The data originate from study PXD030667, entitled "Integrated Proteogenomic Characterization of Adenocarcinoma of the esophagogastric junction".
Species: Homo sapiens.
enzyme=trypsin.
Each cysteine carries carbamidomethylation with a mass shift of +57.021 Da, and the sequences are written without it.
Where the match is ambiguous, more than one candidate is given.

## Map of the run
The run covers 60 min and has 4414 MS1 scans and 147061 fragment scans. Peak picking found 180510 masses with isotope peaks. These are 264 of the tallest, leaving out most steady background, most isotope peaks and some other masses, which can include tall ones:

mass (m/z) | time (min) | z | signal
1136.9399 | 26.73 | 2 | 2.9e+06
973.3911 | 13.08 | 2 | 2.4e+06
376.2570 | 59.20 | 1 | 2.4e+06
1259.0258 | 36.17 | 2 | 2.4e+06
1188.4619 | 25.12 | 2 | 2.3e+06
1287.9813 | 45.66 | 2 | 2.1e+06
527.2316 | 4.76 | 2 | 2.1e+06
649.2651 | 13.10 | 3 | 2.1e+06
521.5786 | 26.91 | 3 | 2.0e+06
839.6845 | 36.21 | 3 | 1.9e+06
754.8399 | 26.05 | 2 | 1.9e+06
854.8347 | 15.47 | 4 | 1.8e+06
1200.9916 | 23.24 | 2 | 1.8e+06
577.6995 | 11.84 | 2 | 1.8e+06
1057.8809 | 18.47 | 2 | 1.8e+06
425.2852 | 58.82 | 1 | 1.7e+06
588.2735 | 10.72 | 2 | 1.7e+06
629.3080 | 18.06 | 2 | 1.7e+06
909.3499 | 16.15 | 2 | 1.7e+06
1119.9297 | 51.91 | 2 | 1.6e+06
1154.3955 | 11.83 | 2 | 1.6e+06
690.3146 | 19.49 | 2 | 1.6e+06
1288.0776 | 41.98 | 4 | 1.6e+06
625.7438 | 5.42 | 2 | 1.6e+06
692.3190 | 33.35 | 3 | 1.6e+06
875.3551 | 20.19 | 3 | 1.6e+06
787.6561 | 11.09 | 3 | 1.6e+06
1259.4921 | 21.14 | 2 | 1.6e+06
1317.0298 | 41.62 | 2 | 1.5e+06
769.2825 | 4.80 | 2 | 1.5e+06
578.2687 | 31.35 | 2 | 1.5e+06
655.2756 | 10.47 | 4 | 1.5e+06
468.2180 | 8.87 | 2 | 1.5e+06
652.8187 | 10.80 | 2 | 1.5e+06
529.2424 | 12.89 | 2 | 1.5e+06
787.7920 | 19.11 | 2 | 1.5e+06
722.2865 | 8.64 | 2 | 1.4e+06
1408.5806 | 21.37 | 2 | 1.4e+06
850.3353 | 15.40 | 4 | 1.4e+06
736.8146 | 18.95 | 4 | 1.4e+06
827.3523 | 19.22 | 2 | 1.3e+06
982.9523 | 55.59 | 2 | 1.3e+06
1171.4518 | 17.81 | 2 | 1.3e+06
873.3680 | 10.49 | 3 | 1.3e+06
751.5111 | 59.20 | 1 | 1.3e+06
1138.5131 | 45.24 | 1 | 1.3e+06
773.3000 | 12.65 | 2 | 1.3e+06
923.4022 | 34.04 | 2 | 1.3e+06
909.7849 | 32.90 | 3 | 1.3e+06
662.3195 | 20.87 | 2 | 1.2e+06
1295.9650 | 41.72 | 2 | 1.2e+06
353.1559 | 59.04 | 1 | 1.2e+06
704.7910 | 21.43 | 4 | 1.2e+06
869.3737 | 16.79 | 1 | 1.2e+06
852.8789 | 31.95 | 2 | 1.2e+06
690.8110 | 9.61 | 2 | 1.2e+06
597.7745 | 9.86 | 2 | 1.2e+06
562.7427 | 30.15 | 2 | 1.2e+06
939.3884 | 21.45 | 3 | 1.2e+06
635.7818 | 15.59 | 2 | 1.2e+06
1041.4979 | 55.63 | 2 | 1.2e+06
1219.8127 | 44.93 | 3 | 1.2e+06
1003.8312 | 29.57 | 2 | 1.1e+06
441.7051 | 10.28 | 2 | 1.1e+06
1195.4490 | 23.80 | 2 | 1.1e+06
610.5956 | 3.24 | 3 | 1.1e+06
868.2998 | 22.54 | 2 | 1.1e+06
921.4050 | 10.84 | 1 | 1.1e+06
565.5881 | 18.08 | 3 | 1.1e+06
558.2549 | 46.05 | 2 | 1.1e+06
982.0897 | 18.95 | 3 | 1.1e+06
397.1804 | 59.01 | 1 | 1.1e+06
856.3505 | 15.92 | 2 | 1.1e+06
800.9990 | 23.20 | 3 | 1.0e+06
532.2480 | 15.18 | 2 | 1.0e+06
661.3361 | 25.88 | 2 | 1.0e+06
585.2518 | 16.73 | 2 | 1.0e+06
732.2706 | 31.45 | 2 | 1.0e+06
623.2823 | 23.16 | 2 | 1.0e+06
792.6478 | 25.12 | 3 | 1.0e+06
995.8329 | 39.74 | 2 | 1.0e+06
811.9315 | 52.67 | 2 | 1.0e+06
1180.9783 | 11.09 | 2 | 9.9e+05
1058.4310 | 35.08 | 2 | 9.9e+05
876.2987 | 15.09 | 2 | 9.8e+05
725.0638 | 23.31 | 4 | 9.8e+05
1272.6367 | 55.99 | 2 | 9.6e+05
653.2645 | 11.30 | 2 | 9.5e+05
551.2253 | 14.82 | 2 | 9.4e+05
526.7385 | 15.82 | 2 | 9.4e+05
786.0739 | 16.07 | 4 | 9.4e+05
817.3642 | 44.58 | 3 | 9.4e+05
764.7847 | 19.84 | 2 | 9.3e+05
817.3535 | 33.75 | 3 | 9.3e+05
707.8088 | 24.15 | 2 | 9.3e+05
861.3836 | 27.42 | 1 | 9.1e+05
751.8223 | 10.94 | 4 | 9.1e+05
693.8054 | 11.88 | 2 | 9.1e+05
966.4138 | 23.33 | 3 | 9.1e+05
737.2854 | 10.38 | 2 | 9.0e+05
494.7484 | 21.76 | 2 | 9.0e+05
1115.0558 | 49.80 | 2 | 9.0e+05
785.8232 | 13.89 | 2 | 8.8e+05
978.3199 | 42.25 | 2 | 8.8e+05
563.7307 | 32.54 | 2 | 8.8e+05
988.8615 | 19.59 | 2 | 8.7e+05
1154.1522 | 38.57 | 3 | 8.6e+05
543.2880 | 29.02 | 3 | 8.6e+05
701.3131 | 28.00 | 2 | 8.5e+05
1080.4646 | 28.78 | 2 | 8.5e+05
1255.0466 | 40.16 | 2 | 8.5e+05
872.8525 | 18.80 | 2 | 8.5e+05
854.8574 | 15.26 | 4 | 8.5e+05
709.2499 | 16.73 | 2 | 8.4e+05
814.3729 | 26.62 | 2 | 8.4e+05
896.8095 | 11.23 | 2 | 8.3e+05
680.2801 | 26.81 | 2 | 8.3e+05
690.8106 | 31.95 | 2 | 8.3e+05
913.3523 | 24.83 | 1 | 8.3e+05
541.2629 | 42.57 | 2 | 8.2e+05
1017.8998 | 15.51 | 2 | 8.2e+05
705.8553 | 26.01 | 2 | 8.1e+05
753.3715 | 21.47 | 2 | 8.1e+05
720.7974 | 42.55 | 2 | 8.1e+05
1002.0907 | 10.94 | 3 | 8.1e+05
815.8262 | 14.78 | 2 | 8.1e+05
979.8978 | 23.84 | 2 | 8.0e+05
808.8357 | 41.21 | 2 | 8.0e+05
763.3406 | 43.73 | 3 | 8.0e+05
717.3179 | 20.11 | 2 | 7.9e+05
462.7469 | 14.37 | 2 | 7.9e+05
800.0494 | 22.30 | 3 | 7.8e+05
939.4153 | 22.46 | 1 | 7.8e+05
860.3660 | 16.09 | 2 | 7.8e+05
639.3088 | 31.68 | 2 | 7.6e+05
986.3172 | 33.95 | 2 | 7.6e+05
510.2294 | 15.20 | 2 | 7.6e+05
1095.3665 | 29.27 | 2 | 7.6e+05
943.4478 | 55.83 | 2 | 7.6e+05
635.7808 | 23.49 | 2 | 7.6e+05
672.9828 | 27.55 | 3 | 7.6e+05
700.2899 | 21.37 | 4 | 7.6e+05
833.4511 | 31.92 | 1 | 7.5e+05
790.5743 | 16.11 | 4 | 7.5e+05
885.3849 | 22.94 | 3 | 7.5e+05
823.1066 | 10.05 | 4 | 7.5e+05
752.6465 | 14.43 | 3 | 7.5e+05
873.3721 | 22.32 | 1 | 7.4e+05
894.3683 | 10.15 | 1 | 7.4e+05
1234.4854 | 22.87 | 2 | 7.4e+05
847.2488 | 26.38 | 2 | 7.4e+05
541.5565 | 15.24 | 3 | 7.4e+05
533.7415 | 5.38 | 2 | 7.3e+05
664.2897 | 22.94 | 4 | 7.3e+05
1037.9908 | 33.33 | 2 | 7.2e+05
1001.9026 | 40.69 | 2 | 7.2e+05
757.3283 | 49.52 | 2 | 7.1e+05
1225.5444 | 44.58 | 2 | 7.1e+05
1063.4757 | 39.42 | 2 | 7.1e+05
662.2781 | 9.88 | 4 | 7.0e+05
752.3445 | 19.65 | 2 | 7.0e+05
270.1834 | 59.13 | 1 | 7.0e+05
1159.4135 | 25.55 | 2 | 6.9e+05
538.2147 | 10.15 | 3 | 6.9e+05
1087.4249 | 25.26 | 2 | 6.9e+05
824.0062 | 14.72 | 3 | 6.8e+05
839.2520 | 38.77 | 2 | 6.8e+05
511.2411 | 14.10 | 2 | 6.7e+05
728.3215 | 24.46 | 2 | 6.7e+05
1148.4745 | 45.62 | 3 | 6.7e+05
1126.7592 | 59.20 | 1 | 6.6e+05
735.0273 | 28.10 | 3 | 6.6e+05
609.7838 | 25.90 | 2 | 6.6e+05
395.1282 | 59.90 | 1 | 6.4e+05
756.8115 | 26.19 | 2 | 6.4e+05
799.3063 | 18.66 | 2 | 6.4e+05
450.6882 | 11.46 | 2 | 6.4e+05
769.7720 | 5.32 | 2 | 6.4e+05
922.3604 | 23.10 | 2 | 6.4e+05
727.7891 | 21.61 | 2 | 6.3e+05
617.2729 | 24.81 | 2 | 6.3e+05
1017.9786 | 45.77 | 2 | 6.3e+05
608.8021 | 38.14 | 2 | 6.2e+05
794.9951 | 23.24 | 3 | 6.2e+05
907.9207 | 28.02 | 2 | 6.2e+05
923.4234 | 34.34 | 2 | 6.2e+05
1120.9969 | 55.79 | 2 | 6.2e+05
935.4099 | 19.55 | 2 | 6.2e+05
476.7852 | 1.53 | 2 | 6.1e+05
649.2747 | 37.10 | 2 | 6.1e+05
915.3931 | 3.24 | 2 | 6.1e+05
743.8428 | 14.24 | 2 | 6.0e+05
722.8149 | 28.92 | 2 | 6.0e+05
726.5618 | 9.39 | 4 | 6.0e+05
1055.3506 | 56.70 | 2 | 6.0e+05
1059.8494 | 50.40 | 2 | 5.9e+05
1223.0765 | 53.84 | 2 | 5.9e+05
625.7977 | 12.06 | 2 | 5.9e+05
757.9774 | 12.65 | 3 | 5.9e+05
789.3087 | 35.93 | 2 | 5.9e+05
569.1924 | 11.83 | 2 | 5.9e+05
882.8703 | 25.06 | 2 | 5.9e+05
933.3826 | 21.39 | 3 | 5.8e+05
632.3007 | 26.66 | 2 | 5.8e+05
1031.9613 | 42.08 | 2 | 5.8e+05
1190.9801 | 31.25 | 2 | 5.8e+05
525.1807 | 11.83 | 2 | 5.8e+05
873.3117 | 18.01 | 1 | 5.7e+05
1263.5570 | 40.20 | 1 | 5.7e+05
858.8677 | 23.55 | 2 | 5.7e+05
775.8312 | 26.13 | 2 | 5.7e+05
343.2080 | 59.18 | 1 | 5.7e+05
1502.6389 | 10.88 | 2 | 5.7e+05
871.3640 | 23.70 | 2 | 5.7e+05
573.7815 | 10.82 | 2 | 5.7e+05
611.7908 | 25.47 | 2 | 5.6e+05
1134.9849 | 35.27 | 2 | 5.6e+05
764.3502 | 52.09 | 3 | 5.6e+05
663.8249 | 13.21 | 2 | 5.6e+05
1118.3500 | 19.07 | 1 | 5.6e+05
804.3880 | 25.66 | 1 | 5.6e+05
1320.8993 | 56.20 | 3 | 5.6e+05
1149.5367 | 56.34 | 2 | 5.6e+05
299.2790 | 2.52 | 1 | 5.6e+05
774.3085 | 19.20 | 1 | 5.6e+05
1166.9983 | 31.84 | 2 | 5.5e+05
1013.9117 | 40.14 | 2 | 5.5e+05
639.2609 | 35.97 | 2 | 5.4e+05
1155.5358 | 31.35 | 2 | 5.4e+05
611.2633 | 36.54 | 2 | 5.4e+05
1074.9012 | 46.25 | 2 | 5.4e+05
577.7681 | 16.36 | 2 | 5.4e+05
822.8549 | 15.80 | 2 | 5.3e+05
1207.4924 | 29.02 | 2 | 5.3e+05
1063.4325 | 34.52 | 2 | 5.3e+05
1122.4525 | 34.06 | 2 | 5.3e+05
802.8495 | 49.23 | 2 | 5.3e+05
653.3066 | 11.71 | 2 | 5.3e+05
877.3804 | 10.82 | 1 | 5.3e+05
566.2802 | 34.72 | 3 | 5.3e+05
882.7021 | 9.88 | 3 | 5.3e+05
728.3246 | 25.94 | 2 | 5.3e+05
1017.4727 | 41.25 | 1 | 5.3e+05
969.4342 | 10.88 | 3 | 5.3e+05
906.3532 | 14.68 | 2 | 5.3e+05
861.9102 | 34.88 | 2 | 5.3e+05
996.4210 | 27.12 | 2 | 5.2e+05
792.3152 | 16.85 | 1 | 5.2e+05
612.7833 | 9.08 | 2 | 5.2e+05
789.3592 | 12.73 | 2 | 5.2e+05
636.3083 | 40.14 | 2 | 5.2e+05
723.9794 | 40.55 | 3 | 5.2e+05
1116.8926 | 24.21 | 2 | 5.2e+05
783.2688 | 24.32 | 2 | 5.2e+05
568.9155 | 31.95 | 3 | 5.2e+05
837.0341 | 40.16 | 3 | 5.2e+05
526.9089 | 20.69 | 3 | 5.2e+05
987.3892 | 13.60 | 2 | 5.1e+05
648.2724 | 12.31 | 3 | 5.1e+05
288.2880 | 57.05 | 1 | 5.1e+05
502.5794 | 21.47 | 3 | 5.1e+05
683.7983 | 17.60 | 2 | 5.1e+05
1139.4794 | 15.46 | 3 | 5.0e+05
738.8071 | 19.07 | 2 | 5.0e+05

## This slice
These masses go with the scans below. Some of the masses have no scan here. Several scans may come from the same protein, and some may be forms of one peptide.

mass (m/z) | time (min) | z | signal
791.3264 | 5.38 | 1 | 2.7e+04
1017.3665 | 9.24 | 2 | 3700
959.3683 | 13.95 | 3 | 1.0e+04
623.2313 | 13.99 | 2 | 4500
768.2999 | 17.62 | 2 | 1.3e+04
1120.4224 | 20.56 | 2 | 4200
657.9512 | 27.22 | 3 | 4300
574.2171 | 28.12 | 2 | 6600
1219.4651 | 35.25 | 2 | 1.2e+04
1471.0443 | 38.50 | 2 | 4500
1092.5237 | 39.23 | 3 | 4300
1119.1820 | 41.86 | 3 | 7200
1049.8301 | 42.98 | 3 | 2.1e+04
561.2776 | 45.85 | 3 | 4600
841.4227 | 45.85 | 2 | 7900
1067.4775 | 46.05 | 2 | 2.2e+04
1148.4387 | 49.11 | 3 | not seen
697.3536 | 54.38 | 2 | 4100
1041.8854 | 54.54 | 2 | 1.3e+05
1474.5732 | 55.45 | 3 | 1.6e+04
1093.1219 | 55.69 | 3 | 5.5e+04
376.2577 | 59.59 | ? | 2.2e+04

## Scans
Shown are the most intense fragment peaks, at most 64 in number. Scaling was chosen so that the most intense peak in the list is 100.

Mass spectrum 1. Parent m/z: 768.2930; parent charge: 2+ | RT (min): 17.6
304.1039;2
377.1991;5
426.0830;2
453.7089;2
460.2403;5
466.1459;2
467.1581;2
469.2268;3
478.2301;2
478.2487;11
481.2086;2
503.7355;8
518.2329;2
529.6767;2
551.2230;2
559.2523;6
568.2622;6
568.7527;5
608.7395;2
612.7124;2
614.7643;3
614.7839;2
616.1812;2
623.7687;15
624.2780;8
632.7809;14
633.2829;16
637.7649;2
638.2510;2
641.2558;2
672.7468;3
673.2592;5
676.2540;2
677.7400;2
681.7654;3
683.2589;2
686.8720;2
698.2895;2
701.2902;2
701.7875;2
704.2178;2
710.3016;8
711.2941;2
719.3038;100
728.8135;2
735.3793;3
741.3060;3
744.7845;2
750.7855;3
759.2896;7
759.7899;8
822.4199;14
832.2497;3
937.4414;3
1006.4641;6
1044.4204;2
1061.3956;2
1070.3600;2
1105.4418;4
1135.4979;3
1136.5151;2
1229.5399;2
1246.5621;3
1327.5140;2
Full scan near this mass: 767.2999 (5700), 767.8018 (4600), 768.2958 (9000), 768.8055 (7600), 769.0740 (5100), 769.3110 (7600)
What each peak is:
y3+: 377.1991
y4-H2O+: 460.2403
y8++: 469.2268
y4+: 478.2487
y9-H3PO4++: 503.7355
b8++: 529.6767
y10-H3PO4++: 568.2622
y10-NH3++: 608.7395
b5-H3PO4+: 616.1812
y11-H3PO4++: 632.7809
y11-H3PO4++ isotope: 633.2829
y11-NH3++: 673.2592
y11++: 681.7654
precursor-H3PO4++: 719.3038
y6+: 735.3793
precursor-H2O++: 759.2896
precursor-NH3++: 759.7899
y7+: 822.4199
y8+: 937.4414
y9-H3PO4+: 1006.4641
b9-H3PO4+: 1061.3956
y10-H3PO4+: 1135.4979
Rank 1: [Acetyl]-MEES[Phospho]DSEKTTEK (prob. 0.99)
Source protein: Ras-related GTP-binding protein B (RRAGB, Q5VZM2)

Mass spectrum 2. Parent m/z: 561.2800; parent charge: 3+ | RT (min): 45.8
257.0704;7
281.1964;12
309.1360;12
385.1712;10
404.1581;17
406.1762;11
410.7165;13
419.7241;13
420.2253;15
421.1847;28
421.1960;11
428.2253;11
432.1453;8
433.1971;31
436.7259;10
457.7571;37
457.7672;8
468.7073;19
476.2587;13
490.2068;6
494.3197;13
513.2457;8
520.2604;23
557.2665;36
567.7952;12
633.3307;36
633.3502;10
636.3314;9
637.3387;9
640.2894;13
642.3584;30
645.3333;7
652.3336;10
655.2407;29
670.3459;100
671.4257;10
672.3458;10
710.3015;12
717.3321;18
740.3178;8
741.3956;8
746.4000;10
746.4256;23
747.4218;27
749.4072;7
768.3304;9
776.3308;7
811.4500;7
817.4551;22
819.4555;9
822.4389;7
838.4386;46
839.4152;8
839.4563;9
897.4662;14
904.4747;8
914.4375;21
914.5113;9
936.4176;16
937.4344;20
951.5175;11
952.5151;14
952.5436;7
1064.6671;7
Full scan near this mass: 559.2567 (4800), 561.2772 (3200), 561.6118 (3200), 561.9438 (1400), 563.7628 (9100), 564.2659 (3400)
What each peak is:
y3-NH3+: 404.1581
b8-H3PO4++: 419.7241
y3+: 421.1847
b4-H3PO4+: 428.2253
b7++: 433.1971
y8++: 457.7571
b8++: 468.7073
b9-H3PO4++: 476.2587
y4+: 520.2604
b5-H3PO4+: 557.2665
y5+: 633.3307
b5+: 655.2407
b6-H3PO4+: 670.3459
y6+: 746.4256
b6+: 768.3304
y7+: 817.4551
b8-H3PO4+: 838.4386
y8+: 914.5113
b8+: 936.4176
b9-H3PO4+: 951.5175
Rank 1: TS[Phospho]RTEIPALLVNCK (prob. 0.50); alternatively T[Phospho]SRTEIPALLVNCK (prob. 0.25); alternatively TSRT[Phospho]EIPALLVNCK (prob. 0.25)
Localization is not certain.
Source protein: Nuclear receptor-interacting protein 2 (NRIP2, Q9BQI9)

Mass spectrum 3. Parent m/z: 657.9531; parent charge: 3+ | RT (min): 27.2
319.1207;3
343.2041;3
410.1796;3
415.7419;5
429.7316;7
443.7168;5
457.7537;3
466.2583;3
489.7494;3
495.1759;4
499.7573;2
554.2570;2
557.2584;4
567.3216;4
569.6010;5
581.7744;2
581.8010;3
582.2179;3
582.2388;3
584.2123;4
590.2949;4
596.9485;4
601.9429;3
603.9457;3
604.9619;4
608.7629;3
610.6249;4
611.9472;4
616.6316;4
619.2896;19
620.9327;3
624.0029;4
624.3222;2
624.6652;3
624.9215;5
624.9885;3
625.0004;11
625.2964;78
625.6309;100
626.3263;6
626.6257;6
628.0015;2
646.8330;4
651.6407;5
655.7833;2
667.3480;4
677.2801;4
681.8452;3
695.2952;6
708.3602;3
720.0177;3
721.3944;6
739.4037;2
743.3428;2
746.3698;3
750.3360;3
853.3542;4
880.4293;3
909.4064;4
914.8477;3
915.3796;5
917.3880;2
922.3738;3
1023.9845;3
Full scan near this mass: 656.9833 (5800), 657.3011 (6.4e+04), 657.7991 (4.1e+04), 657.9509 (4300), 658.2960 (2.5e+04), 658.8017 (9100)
What each peak is:
b8-H3PO4++: 429.7316
y3+: 495.1759
b5-H3PO4+: 567.3216
y4+: 582.2179
b11-H3PO4++: 590.2949
precursor-H3PO4+++: 625.2964
precursor-H3PO4+++ isotope: 625.6309
b12-H3PO4++: 646.8330
y5-H2O+: 677.2801
y5+: 695.2952
b7-H3PO4+: 721.3944
y7+: 915.3796
Rank 1: VS[Phospho]RELPGHTGYLSCCR (prob. 0.70); alternatively VSRELPGHT[Phospho]GYLSCCR (prob. 0.15)
Localization is not certain.
Source protein: Guanine nucleotide-binding protein G(I)/G(S)/G(T) subunit beta-2 (GNB2, P62879) (or a close relative)

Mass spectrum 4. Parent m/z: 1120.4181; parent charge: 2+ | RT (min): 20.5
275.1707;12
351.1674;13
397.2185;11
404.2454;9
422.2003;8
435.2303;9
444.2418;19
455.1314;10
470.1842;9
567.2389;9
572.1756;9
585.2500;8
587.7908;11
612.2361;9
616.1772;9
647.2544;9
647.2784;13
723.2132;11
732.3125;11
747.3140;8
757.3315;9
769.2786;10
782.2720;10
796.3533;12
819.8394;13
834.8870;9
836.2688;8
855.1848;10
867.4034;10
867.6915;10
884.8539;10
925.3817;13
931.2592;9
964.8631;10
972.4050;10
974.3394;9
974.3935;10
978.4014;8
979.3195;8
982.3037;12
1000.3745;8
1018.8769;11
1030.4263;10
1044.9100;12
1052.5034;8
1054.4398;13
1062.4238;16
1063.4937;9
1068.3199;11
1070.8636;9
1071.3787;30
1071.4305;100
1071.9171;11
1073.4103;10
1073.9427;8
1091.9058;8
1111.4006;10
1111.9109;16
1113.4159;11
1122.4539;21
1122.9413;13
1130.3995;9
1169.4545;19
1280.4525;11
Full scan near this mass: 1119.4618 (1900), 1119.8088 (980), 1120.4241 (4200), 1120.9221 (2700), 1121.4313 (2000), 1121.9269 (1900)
What each peak is:
y2+: 275.1707
b4+: 444.2418
b7-H3PO4+: 757.3315
y6+: 796.3533
y7+: 925.3817
b16-H2O++: 974.3394
y8+: 1054.4398
b9+: 1071.3787
precursor-H3PO4++: 1071.4305
precursor-H2O++: 1111.4006
precursor-NH3++: 1111.9109
y9+: 1169.4545
Rank 1: KSLDS[Phospho]DESEDEEDDYQQK (prob. 0.75); alternatively KSLDSDES[Phospho]EDEEDDYQQK (prob. 0.15)
Localization is not certain.
Source protein: 28 kDa heat- and acid-stable phosphoprotein (PDAP1, Q13442)

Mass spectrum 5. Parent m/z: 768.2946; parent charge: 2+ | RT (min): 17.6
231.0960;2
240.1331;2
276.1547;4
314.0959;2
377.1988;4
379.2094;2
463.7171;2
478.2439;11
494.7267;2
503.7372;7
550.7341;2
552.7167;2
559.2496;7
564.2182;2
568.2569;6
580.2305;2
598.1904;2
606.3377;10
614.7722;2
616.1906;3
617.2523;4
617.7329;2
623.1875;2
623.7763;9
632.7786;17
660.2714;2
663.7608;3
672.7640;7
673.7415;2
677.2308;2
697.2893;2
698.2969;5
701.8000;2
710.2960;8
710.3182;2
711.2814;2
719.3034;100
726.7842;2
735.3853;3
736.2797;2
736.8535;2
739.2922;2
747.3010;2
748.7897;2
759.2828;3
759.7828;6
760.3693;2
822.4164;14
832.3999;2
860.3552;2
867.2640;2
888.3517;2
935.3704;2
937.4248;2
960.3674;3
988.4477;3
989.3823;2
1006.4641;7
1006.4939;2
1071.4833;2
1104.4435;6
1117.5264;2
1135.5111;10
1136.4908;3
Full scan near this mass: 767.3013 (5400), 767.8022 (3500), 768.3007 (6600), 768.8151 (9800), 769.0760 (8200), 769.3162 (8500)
Same precursor as scan 1 and at about the same time. The peaks in common include that scan's y3+, y4+, y6+ and y7+.
What each peak is:
internal-TE: 231.0960
y2+: 276.1547
y3+: 377.1988
y4+: 478.2439
y9-H3PO4++: 503.7372
y9++: 552.7167
y10-H3PO4++: 568.2569
y5+: 606.3377
b5-H3PO4+: 616.1906
y10++: 617.2523
y11-H3PO4++: 632.7786
y11-H2O++: 672.7640
precursor-H3PO4++: 719.3034
y6+: 735.3853
precursor-H2O++: 759.2828
precursor-NH3++: 759.7828
y7+: 822.4164
b8-H3PO4+: 960.3674
y9-H3PO4+: 1006.4641
y9+: 1104.4435
y10-H3PO4+: 1135.5111
Rank 1: [Acetyl]-MEES[Phospho]DSEKTTEK (prob. 0.99)
Source protein: Ras-related GTP-binding protein B (RRAGB, Q5VZM2)

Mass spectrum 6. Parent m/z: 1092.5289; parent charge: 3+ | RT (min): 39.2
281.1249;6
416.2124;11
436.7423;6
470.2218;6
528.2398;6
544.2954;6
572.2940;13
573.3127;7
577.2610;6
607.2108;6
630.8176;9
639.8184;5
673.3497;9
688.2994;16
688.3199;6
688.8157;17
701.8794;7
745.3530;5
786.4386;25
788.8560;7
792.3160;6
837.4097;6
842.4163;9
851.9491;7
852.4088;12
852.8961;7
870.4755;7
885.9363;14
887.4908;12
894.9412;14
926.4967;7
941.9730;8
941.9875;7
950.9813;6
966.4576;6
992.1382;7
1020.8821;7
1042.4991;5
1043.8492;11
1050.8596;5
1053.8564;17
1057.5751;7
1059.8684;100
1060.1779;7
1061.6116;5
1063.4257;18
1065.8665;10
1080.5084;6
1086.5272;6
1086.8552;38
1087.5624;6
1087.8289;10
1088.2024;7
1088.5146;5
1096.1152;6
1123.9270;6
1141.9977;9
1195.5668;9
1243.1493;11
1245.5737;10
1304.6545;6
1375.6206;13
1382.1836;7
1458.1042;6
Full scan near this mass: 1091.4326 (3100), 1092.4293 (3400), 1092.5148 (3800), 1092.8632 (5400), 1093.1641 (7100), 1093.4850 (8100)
What each peak is:
b4+: 416.2124
b6+: 572.2940
b7+: 673.3497
y12++: 688.3199
b8+: 786.4386
y6+: 792.3160
b17-NH3++: 842.4163
y15++: 852.4088
b18-NH3++: 885.9363
b9+: 887.4908
b10-H2O+: 926.4967
b19-H2O++: 941.9730
b19++: 950.9813
b11+: 1057.5751
precursor-H3PO4+++: 1059.8684
y9+: 1063.4257
precursor-H2O+++: 1086.5272
precursor-NH3+++: 1086.8552
y23++: 1245.5737
y12+: 1375.6206
Rank 1: KATDGVTLTGINQTGDQSLPSKPSSVSSY[Phospho]EK (prob. 0.80); alternatively KATDGVTLTGINQTGDQSLPSKPSSVSS[Phospho]YEK (prob. 0.05)
Localization is not certain.
Source protein: Isoform 2 of Protein kinase C and casein kinase substrate in neurons protein 2 (PACSIN2, Q9UNF0-2)

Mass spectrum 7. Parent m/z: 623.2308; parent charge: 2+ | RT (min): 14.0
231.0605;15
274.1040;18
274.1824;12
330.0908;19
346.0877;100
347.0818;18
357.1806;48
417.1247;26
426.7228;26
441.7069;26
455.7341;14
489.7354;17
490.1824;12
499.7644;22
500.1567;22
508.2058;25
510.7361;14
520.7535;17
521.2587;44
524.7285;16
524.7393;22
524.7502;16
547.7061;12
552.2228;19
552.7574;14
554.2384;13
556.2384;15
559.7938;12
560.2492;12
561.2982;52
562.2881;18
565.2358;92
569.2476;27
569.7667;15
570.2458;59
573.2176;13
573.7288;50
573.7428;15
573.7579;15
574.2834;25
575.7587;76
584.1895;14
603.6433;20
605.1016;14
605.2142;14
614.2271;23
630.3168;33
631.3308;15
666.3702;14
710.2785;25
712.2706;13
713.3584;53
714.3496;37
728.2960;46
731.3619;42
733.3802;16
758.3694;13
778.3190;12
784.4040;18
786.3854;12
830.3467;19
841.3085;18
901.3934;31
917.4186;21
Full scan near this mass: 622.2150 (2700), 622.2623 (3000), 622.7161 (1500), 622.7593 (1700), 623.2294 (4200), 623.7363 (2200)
What each peak is:
b2+: 231.0605
b3+: 346.0877
b4+: 417.1247
b5-H2O+: 500.1567
y9++: 508.2058
y5+: 561.2982
precursor-H2O++: 614.2271
y6-H3PO4+: 630.3168
y6-H2O+: 710.2785
y6+: 728.2960
y7-H3PO4+: 731.3619
Rank 1: DDDATS[Phospho]GTEVR (prob. 0.98)
Source protein: Isoform 2 of Protein kinase C and casein kinase substrate in neurons protein 2 (PACSIN2, Q9UNF0-2) (or a close relative)

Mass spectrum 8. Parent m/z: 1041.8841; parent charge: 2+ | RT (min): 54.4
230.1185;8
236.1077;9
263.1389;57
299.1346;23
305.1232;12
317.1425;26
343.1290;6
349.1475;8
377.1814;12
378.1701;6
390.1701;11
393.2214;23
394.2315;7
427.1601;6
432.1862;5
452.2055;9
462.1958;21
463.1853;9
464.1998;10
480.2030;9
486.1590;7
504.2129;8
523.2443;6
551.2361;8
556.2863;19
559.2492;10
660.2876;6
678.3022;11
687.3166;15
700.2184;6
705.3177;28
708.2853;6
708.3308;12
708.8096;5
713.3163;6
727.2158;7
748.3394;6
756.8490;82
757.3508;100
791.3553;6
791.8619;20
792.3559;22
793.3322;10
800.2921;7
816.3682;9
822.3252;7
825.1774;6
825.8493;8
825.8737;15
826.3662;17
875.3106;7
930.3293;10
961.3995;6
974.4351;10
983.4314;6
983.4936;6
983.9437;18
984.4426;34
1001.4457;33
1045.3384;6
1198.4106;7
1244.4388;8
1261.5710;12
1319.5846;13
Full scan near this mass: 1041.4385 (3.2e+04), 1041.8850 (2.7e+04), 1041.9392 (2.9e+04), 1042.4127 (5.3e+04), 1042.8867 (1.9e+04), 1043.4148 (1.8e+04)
What each peak is:
y2+: 263.1389
b3-H2O+: 299.1346
b3+: 317.1425
y3+: 377.1814
b4-H2O+: 462.1958
b4-NH3+: 463.1853
b4+: 480.2030
b5-H2O+: 559.2492
b6-H2O+: 660.2876
b6+: 678.3022
b7+: 793.3322
y7+: 822.3252
b8-H2O+: 961.3995
b10-NH3+: 1244.4388
Rank 1: TQSYPTDWS[Phospho]DDESNNPF (prob. 0.70); alternatively TQSYPTDWSDDES[Phospho]NNPF (prob. 0.20)
Localization is not certain.
Source protein: Isoform 2 of Protein kinase C and casein kinase substrate in neurons protein 2 (PACSIN2, Q9UNF0-2) (or a close relative)

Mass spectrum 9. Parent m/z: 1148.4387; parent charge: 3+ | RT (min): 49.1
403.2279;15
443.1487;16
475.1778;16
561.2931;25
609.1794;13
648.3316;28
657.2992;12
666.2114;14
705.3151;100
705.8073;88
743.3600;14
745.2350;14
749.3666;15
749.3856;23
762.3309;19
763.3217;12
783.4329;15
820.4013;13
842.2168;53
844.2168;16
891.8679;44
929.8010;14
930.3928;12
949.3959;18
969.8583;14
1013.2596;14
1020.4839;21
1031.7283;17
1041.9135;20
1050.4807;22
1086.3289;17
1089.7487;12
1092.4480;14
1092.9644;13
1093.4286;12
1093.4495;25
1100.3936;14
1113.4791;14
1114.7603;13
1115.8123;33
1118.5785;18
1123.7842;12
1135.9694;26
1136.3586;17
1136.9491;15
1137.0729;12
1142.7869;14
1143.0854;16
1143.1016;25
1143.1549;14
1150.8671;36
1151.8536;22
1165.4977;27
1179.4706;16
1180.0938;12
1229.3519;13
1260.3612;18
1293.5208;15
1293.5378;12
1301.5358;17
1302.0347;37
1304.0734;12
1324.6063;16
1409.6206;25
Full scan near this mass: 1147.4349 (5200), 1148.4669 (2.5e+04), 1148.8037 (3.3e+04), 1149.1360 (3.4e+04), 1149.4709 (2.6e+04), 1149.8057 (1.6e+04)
What each peak is:
y3+: 403.2279
internal-PFDD: 475.1778
y5+: 561.2931
y6+: 648.3316
y13++: 705.3151
y7+: 749.3856
y14++: 762.3309
y8+: 820.4013
b7+: 842.2168
y17++: 891.8679
y20++: 1041.9135
y10+: 1050.4807
b9+: 1086.3289
y21++: 1092.4480
y22++: 1135.9694
y11+: 1165.4977
y23++: 1179.4706
y25++: 1301.5358
y25++ isotope: 1302.0347
y13+: 1409.6206
Rank 1: SDDES[Phospho]NNPFSSTDANGDSNPFDDDATSGTEVR (prob. 0.65); alternatively S[Phospho]DDESNNPFSSTDANGDSNPFDDDATSGTEVR (prob. 0.25)
Localization is not certain.
Source protein: Isoform 2 of Protein kinase C and casein kinase substrate in neurons protein 2 (PACSIN2, Q9UNF0-2) (or a close relative)

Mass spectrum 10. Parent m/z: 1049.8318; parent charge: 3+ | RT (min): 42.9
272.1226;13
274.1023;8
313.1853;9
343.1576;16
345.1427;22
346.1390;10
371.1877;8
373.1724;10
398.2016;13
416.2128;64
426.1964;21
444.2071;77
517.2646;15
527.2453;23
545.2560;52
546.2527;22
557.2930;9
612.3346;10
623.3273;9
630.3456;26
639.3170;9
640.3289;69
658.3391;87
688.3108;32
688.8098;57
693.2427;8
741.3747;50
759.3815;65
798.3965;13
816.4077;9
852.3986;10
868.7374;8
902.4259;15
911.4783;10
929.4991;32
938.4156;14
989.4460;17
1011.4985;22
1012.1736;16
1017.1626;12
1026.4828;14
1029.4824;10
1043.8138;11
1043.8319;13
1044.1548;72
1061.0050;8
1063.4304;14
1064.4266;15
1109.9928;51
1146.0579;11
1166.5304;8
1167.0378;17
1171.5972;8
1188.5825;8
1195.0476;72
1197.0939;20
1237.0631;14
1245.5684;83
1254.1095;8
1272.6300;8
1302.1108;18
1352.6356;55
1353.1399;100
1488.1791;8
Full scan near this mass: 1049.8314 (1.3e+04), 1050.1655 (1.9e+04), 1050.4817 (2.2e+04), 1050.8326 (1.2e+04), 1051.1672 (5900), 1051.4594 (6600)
What each peak is:
internal-DGV: 272.1226
internal-TDG: 274.1023
internal-PSK: 313.1853
b4+: 345.1427
internal-TDGV: 373.1724
a5+: 416.2128
b5-H2O+: 426.1964
b5+: 444.2071
b6-H2O+: 527.2453
b6+: 545.2560
a7+: 630.3456
b7-H2O+: 640.3289
b7+: 658.3391
y12++: 688.3108
y5+: 693.2427
b8-H2O+: 741.3747
b8+: 759.3815
b9-H2O+: 798.3965
b9+: 816.4077
y15++: 852.3986
b10-H2O+: 911.4783
b10+: 929.4991
y17++: 938.4156
precursor-H3PO4+++: 1017.1626
precursor-H2O+++: 1043.8319
precursor-NH3+++: 1044.1548
y9+: 1063.4304
y9+ isotope: 1064.4266
y20++: 1109.9928
y21++: 1166.5304
y21++ isotope: 1167.0378
b12+: 1171.5972
y22++: 1195.0476
y23-NH3++: 1237.0631
y23++: 1245.5684
b13+: 1272.6300
y24++: 1302.1108
y25++: 1352.6356
y25++ isotope: 1353.1399
y28++: 1488.1791
Rank 1: ATDGVTLTGINQTGDQSLPSKPSSVSSY[Phospho]EK (prob. 0.75); alternatively ATDGVTLTGINQTGDQSLPSKPSSVS[Phospho]SYEK (prob. 0.05)
Localization is not certain.
Source protein: Isoform 2 of Protein kinase C and casein kinase substrate in neurons protein 2 (PACSIN2, Q9UNF0-2)

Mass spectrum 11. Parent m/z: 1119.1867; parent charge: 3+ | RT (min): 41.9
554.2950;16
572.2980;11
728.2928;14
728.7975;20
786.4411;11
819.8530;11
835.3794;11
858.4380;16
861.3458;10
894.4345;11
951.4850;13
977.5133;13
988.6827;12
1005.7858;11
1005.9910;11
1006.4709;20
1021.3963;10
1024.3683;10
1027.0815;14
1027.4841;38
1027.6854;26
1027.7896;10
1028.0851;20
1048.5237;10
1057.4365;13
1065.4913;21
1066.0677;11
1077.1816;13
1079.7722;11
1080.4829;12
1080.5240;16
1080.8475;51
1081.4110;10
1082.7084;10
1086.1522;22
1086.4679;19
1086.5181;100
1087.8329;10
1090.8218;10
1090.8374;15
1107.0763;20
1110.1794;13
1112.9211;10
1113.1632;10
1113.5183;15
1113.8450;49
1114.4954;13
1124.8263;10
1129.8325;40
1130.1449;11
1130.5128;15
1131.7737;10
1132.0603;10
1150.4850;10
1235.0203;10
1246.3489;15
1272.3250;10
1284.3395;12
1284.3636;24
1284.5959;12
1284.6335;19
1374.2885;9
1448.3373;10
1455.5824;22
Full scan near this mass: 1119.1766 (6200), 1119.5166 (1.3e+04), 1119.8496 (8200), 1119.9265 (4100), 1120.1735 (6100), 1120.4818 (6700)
What each peak is:
b6-H2O+: 554.2950
b6+: 572.2980
y12++: 728.2928
y12++ isotope: 728.7975
b8+: 786.4411
y14-NH3++: 819.8530
y7-H3PO4+: 861.3458
b18++: 894.4345
precursor-H3PO4+++: 1086.5181
b22++: 1107.0763
precursor-H2O+++: 1113.1632
precursor-NH3+++: 1113.5183
precursor-NH3+++ isotope: 1113.8450
y22++: 1235.0203
y12+: 1455.5824
Rank 1: KATDGVTLTGINQTGDQSLPSKPSS[Phospho]VSS[Phospho]YEK (prob. 0.10); alternatively KATDGVTLTGINQTGDQSLPSKPSS[Phospho]VS[Phospho]SYEK (prob. 0.10); alternatively KATDGVTLTGINQTGDQSLPSKPSSVS[Phospho]S[Phospho]YEK (prob. 0.10); alternatively KATDGVTLTGINQTGDQSLPSKPS[Phospho]SVS[Phospho]SYEK (prob. 0.05)
Localization is not certain.
Source protein: Isoform 2 of Protein kinase C and casein kinase substrate in neurons protein 2 (PACSIN2, Q9UNF0-2), if the peptide is right

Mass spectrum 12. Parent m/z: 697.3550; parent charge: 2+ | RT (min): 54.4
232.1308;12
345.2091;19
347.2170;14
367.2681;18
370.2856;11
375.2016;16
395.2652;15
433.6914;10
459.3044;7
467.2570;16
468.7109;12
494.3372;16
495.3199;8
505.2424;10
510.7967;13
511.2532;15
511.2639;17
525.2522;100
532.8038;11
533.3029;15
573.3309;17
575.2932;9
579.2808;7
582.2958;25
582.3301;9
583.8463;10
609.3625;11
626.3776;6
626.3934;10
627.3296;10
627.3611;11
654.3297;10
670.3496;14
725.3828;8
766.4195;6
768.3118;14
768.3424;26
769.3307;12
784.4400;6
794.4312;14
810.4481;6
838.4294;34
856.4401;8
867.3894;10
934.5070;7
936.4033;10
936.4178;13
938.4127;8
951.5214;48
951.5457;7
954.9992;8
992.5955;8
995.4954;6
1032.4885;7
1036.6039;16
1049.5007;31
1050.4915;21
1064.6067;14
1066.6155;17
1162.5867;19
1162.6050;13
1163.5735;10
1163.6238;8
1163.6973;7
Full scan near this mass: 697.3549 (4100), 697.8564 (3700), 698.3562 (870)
What each peak is:
y2+: 232.1308
y3+: 345.2091
internal-IPAL: 395.2652
b8++: 468.7109
b9++: 525.2522
b10-H3PO4++: 532.8038
y6-NH3+: 609.3625
y6+: 626.3934
b6-H3PO4+: 670.3496
b6+: 768.3424
b8-H3PO4+: 838.4294
b8+: 936.4178
b9-H3PO4+: 951.5214
y9-H2O+: 951.5457
b9-NH3+: 1032.4885
b9+: 1049.5007
b10-H3PO4+: 1064.6067
b10+: 1162.5867
b11-H3PO4+: 1163.6973
Rank 1: TS[Phospho]RTEIPALLVN (prob. 0.35); alternatively TSRT[Phospho]EIPALLVN (prob. 0.20); alternatively T[Phospho]SRTEIPALLVN (prob. 0.15)
Localization is not certain.
Source protein: Nuclear receptor-interacting protein 2 (NRIP2, Q9BQI9), if the peptide is right

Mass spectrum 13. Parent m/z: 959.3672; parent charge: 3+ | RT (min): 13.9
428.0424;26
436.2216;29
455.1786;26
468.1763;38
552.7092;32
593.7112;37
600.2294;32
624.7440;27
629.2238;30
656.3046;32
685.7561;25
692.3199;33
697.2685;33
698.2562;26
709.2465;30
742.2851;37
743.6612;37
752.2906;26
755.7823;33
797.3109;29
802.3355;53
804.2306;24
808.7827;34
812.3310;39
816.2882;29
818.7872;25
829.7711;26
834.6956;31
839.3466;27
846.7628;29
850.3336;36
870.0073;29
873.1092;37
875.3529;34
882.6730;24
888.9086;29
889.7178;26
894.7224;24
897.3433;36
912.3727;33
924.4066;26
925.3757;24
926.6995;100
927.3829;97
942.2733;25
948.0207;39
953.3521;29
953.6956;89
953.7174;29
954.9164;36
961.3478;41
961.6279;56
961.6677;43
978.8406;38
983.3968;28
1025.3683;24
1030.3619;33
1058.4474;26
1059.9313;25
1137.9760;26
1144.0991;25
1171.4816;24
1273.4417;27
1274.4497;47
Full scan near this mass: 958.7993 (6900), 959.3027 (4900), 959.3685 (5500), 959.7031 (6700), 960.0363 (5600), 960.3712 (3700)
What each peak is:
y7++: 468.1763
b13++: 685.7561
y11++: 697.2685
b14++: 742.2851
b15-H2O++: 797.3109
y13++: 802.3355
y23+++: 882.6730
precursor-H3PO4+++: 926.6995
precursor-H2O+++: 953.3521
precursor-NH3+++: 953.6956
b12+: 1273.4417
Rank 1: TEHSHS[Phospho]PGDSSAPIQNTDCCHSSER (prob. 0.30); alternatively T[Phospho]EHSHSPGDSSAPIQNTDCCHSSER (prob. 0.15); alternatively TEHS[Phospho]HSPGDSSAPIQNTDCCHSSER (prob. 0.10)
Localization is not certain.
Source protein: Zinc finger protein Rlf (RLF, Q13129), if the peptide is right

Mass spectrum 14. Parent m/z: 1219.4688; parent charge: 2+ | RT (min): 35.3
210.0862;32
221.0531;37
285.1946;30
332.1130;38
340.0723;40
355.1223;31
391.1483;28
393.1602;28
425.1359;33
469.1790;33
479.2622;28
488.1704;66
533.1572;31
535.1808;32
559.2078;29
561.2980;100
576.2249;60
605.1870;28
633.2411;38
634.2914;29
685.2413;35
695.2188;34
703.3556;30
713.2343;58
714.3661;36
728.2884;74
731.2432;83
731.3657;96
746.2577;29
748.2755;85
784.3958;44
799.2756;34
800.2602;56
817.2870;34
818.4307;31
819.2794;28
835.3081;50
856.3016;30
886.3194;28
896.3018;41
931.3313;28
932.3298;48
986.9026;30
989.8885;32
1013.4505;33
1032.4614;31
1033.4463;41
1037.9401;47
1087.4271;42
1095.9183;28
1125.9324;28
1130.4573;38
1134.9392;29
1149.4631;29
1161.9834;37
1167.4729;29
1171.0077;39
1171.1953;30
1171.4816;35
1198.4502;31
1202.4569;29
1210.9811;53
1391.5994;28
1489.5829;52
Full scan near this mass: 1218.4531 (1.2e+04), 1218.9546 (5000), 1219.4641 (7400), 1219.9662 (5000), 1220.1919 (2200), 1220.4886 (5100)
What each peak is:
b4+: 391.1483
b6-NH3+: 559.2078
y5+: 561.2980
b6+: 576.2249
b7+: 633.2411
y6+: 728.2884
b8-NH3+: 731.2432
y7-H3PO4+: 731.3657
b8+: 748.2755
b9-H2O+: 817.2870
b9+: 835.3081
b10-H2O+: 931.3313
b10-NH3+: 932.3298
y10-H3PO4+: 1032.4614
y13-H3PO4+: 1391.5994
y13+: 1489.5829
Rank 1: SSTDANGDSNPFDDDATS[Phospho]GTEVR (prob. 0.70); alternatively SSTDANGDSNPFDDDAT[Phospho]SGTEVR (prob. 0.10); alternatively SSTDANGDSNPFDDDATSGT[Phospho]EVR (prob. 0.05)
Localization is not certain.
Source protein: Isoform 2 of Protein kinase C and casein kinase substrate in neurons protein 2 (PACSIN2, Q9UNF0-2) (or a close relative)

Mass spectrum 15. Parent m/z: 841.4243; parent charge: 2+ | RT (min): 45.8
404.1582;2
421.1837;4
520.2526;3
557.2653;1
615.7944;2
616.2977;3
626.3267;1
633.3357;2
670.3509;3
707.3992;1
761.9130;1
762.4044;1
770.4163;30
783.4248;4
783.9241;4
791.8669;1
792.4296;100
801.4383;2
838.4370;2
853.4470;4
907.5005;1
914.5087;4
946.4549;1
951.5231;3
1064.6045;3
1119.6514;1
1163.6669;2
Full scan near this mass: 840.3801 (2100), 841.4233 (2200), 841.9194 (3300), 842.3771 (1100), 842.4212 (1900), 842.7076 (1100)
What each peak is:
y3-NH3+: 404.1582
y3+: 421.1837
y4+: 520.2526
b5-H3PO4+: 557.2653
y5+: 633.3357
b6-H3PO4+: 670.3509
y12++: 707.3992
precursor-H3PO4++: 792.4296
b8-H3PO4+: 838.4370
y8+: 914.5087
b9-H3PO4+: 951.5231
b10-H3PO4+: 1064.6045
b11-H3PO4+: 1163.6669
Rank 1: TS[Phospho]RTEIPALLVNCK (prob. 0.55); alternatively T[Phospho]SRTEIPALLVNCK (prob. 0.30); alternatively TSRT[Phospho]EIPALLVNCK (prob. 0.10)
Localization is not certain.
Source protein: Nuclear receptor-interacting protein 2 (NRIP2, Q9BQI9)

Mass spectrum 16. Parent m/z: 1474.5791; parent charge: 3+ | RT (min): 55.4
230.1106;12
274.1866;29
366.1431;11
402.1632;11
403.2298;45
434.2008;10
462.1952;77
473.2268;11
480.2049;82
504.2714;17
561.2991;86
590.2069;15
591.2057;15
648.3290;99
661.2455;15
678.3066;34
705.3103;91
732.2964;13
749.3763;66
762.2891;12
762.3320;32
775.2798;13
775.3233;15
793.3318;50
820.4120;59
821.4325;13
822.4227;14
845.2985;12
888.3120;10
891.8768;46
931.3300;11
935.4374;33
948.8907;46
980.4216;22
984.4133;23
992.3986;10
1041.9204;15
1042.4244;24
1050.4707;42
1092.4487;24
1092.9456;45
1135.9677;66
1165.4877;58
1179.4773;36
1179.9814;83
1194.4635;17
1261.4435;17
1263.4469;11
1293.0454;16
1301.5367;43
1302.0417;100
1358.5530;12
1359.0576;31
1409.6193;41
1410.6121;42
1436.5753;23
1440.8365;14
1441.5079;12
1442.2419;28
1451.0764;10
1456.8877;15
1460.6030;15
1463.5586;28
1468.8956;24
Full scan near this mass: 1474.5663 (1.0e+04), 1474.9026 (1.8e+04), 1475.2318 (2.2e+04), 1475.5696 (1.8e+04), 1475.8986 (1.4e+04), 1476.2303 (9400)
What each peak is:
b2+: 230.1106
y2+: 274.1866
internal-TDAN: 402.1632
y3+: 403.2298
b4-H2O+: 462.1952
b4+: 480.2049
y4+: 504.2714
y5+: 561.2991
internal-PFDDD: 590.2069
y6+: 648.3290
internal-PFDDDA: 661.2455
b6+: 678.3066
y13++: 705.3103
y7+: 749.3763
y14++: 762.3320
b7-H2O+: 775.3233
b7+: 793.3318
y8+: 820.4120
y17++: 891.8768
y9+: 935.4374
y18++: 948.8907
y19++: 984.4133
y20++: 1041.9204
y20++ isotope: 1042.4244
y10+: 1050.4707
y21++: 1092.4487
y21++ isotope: 1092.9456
y22++: 1135.9677
y11+: 1165.4877
y23++: 1179.4773
y23++ isotope: 1179.9814
b10+: 1261.4435
y25-NH3++: 1293.0454
y25++: 1301.5367
y25++ isotope: 1302.0417
y26++: 1358.5530
y26++ isotope: 1359.0576
y13+: 1409.6193
y13+ isotope: 1410.6121
precursor-NH3+++: 1468.8956
Rank 1: TQSYPTDWS[Phospho]DDESNNPFSSTDANGDSNPFDDDATSGTEVR (prob. 0.80); alternatively TQSYPTDWSDDES[Phospho]NNPFSSTDANGDSNPFDDDATSGTEVR (prob. 0.20)
Localization is not certain.
Source protein: Isoform 2 of Protein kinase C and casein kinase substrate in neurons protein 2 (PACSIN2, Q9UNF0-2) (or a close relative)

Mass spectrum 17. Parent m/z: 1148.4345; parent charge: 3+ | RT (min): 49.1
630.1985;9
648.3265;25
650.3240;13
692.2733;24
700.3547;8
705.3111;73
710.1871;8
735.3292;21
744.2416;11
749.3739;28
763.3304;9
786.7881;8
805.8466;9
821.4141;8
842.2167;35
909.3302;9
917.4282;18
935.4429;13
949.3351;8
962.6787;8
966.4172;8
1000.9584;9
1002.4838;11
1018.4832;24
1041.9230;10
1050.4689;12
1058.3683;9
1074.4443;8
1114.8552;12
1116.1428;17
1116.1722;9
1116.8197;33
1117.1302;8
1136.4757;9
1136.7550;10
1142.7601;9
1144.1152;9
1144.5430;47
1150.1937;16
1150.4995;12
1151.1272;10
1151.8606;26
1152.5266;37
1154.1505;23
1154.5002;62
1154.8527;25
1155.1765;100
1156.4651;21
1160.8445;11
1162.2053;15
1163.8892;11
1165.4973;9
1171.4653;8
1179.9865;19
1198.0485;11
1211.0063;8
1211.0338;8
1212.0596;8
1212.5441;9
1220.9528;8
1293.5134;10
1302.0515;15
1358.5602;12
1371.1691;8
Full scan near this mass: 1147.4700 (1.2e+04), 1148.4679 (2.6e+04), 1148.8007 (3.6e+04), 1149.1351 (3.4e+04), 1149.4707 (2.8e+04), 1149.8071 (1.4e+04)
What each peak is:
b6-H3PO4+: 630.1985
y6+: 648.3265
y13++: 705.3111
b7-H3PO4+: 744.2416
y7+: 749.3739
y15++: 805.8466
b7+: 842.2167
y9-H2O+: 917.4282
y9+: 935.4429
y20++: 1041.9230
y10+: 1050.4689
precursor-NH3+++: 1142.7601
y11+: 1165.4973
y26++: 1358.5602
Rank 1: S[Phospho]DDESNNPFSSTDANGDSNPFDDDATSGTEVR (prob. 0.50); alternatively SDDES[Phospho]NNPFSSTDANGDSNPFDDDATSGTEVR (prob. 0.40)
Localization is not certain.
Source protein: Isoform 2 of Protein kinase C and casein kinase substrate in neurons protein 2 (PACSIN2, Q9UNF0-2) (or a close relative)

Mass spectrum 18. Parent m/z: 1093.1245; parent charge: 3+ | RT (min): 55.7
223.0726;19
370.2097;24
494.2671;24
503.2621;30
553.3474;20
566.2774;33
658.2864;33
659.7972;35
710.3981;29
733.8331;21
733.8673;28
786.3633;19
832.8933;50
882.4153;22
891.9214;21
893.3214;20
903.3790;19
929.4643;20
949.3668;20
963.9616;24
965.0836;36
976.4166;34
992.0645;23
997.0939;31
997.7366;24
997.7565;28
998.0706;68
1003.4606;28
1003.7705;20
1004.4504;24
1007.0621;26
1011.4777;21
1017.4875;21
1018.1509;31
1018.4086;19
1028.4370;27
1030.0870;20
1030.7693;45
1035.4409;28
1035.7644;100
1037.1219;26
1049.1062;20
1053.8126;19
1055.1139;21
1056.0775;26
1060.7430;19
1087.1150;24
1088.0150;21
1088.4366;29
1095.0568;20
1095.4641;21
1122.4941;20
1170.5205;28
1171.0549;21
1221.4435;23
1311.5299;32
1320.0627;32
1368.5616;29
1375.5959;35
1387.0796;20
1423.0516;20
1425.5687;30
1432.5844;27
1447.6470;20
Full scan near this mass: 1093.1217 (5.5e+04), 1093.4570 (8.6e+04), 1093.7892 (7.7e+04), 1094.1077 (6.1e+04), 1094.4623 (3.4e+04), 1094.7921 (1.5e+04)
What each peak is:
y9++: 566.2774
b5+: 658.2864
y14++: 832.8933
y15++: 882.4153
y25+++: 997.7366
y25+++ isotope: 998.0706
y17++: 1004.4504
precursor-H2O+++: 1087.1150
y24-H2O++: 1423.0516
y12-NH3+: 1447.6470
Rank 1: [Acetyl]-MLQQDS[Phospho]NDDTEDVSLFDAEEETTNRPR (prob. 0.40); alternatively [Acetyl]-MLQQDSNDDT[Phospho]EDVSLFDAEEETTNRPR (prob. 0.20)
Localization is not certain.
Source protein: Golgi apparatus membrane protein TVP23 homolog B (TVP23B, Q9NYZ1) (or a close relative), if the peptide is right

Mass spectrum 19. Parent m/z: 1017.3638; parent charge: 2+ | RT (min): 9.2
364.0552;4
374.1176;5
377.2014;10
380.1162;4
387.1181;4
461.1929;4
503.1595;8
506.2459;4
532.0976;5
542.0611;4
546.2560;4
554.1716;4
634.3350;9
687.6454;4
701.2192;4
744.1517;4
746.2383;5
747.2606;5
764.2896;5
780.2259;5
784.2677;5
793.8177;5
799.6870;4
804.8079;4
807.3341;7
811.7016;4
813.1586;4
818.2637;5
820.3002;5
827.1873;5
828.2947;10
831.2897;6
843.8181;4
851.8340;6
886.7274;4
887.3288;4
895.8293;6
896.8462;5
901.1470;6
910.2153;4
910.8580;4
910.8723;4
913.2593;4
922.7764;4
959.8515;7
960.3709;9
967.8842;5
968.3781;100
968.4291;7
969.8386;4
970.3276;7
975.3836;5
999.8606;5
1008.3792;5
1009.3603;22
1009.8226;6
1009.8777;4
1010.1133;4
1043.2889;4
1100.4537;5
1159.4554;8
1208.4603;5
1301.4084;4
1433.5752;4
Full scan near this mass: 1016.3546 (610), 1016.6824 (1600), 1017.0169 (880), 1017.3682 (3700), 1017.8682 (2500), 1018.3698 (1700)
What each peak is:
b3+: 374.1176
y3+: 377.2014
b4+: 503.1595
y4+: 506.2459
y5+: 634.3350
b6+: 746.2383
y15-H3PO4++: 910.8723
y15++: 959.8515
precursor-H3PO4++: 968.3781
y9+: 1159.4554
y12-H3PO4+: 1433.5752
Rank 1: DEEENEES[Phospho]DNEKETEK (prob. 0.99)
Source protein: DNA topoisomerase 2-alpha (TOP2A, P11388)

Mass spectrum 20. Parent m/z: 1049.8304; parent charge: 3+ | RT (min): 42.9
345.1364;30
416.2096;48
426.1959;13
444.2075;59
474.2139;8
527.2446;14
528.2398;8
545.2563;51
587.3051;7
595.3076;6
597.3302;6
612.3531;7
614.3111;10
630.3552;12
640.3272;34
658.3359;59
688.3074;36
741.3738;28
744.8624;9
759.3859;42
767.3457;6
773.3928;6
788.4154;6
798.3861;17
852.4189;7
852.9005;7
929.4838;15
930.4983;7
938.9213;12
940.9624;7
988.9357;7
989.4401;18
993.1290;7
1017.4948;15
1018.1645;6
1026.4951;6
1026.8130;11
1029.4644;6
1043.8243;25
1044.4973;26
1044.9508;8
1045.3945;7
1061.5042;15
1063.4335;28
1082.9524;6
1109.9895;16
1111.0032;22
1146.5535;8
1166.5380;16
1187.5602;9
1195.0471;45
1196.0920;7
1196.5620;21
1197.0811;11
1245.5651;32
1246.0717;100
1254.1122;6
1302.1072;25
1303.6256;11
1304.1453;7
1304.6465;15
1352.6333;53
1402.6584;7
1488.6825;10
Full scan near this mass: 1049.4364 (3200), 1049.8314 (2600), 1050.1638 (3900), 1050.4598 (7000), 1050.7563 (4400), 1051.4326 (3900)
What each peak is:
b4+: 345.1364
a5+: 416.2096
b5-H2O+: 426.1959
b5+: 444.2075
b6-H2O+: 527.2446
b6+: 545.2563
b7-H2O+: 640.3272
b7+: 658.3359
y12++: 688.3074
b8-H2O+: 741.3738
y13++: 744.8624
b8+: 759.3859
b9-H2O+: 798.3861
b10+: 929.4838
y18++: 988.9357
b11-NH3+: 1026.4951
precursor-H2O+++: 1043.8243
y9+: 1063.4335
y20++: 1109.9895
y21++: 1166.5380
y22++: 1195.0471
y23++: 1245.5651
y24++: 1302.1072
y25++: 1352.6333
y13+: 1488.6825
Rank 1: ATDGVTLTGINQTGDQSLPSKPSSVSSY[Phospho]EK (prob. 0.85)
Source protein: Isoform 2 of Protein kinase C and casein kinase substrate in neurons protein 2 (PACSIN2, Q9UNF0-2)

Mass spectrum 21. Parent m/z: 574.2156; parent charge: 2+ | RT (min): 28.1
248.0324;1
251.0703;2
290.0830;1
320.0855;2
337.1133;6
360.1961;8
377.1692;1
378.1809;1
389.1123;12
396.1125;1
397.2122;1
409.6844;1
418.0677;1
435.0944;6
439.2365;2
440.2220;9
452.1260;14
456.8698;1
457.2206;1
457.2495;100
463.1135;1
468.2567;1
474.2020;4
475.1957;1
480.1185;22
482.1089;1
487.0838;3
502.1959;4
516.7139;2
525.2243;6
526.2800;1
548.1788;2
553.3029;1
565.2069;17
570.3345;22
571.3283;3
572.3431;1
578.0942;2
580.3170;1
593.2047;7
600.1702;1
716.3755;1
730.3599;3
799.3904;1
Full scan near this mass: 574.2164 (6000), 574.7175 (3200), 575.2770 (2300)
What each peak is: no assignments
Rank 1: no confident match

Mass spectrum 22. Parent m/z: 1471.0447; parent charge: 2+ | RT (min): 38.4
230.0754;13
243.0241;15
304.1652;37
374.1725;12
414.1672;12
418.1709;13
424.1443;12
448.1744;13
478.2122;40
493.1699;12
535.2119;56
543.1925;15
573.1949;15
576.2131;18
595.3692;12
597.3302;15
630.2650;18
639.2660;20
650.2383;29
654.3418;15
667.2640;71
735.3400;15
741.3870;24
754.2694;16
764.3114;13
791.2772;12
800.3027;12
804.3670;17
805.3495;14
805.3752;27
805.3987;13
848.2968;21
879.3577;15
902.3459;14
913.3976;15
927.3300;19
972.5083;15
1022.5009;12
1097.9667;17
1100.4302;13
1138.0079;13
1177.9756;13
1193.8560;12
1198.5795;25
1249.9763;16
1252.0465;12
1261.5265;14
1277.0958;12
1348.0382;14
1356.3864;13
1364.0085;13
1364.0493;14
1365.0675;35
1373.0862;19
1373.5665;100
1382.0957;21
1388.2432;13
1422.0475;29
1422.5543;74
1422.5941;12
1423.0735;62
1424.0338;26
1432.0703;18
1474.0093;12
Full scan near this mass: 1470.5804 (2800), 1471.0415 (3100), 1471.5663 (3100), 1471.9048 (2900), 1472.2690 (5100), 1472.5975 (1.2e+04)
What each peak is: no assignments
Rank 1: none found

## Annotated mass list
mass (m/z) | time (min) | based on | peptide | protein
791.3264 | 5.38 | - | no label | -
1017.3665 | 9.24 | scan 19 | DEEENEES[Phospho]DNEKETEK | TOP2A
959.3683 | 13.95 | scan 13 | TEHSHS[Phospho]PGDSSAPIQNTDCCHSSER (only a guess) | RLF, if the peptide is right
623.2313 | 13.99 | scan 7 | DDDATS[Phospho]GTEVR | PACSIN2 (or a close relative)
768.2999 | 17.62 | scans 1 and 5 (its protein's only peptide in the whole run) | [Acetyl]-MEES[Phospho]DSEKTTEK | RRAGB (rests on one peptide)
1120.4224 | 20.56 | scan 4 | KSLDS[Phospho]DESEDEEDDYQQK (site uncertain) | PDAP1
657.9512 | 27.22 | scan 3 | VS[Phospho]RELPGHTGYLSCCR (site uncertain) | GNB2 (or a close relative)
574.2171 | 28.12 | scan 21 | no label | -
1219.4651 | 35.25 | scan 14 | SSTDANGDSNPFDDDATS[Phospho]GTEVR (site uncertain) | PACSIN2 (or a close relative)
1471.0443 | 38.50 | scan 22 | no label | -
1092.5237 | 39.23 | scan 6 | KATDGVTLTGINQTGDQSLPSKPSSVSSY[Phospho]EK (site uncertain) | PACSIN2
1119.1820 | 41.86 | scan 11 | KATDGVTLTGINQTGDQSLPSKPSS[Phospho]VSS[Phospho]YEK (only a guess) | PACSIN2, if the peptide is right
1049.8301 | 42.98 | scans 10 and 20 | ATDGVTLTGINQTGDQSLPSKPSSVSSY[Phospho]EK | PACSIN2
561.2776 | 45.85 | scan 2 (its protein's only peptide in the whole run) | TS[Phospho]RTEIPALLVNCK (site uncertain) | NRIP2 (rests on one peptide)
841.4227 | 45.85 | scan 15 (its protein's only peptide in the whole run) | TS[Phospho]RTEIPALLVNCK (site uncertain) | NRIP2 (rests on one peptide)
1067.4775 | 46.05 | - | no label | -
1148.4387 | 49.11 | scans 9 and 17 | SDDES[Phospho]NNPFSSTDANGDSNPFDDDATSGTEVR (site uncertain) | PACSIN2 (or a close relative)
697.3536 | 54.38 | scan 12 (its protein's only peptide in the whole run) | TS[Phospho]RTEIPALLVN (only a guess) | NRIP2, if the peptide is right (rests on one peptide)
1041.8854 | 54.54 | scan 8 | TQSYPTDWS[Phospho]DDESNNPF (site uncertain) | PACSIN2 (or a close relative)
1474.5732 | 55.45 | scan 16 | TQSYPTDWS[Phospho]DDESNNPFSSTDANGDSNPFDDDATSGTEVR (site uncertain) | PACSIN2 (or a close relative)
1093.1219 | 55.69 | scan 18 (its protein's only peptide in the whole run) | [Acetyl]-MLQQDS[Phospho]NDDTEDVSLFDAEEETTNRPR (only a guess) | TVP23B (or a close relative), if the peptide is right (rests on one peptide)
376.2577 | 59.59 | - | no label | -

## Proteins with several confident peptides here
- Scans 6, 7, 8, 9, 10, 14, 16, 17 and 20: 7 peptides of Isoform 2 of Protein kinase C and casein kinase substrate in neurons protein 2 (PACSIN2, Q9UNF0-2). These scans cover residues 319-389 of its 445 residues. 5 of the peptides could also come from a close relative. Scan 11 may belong here too.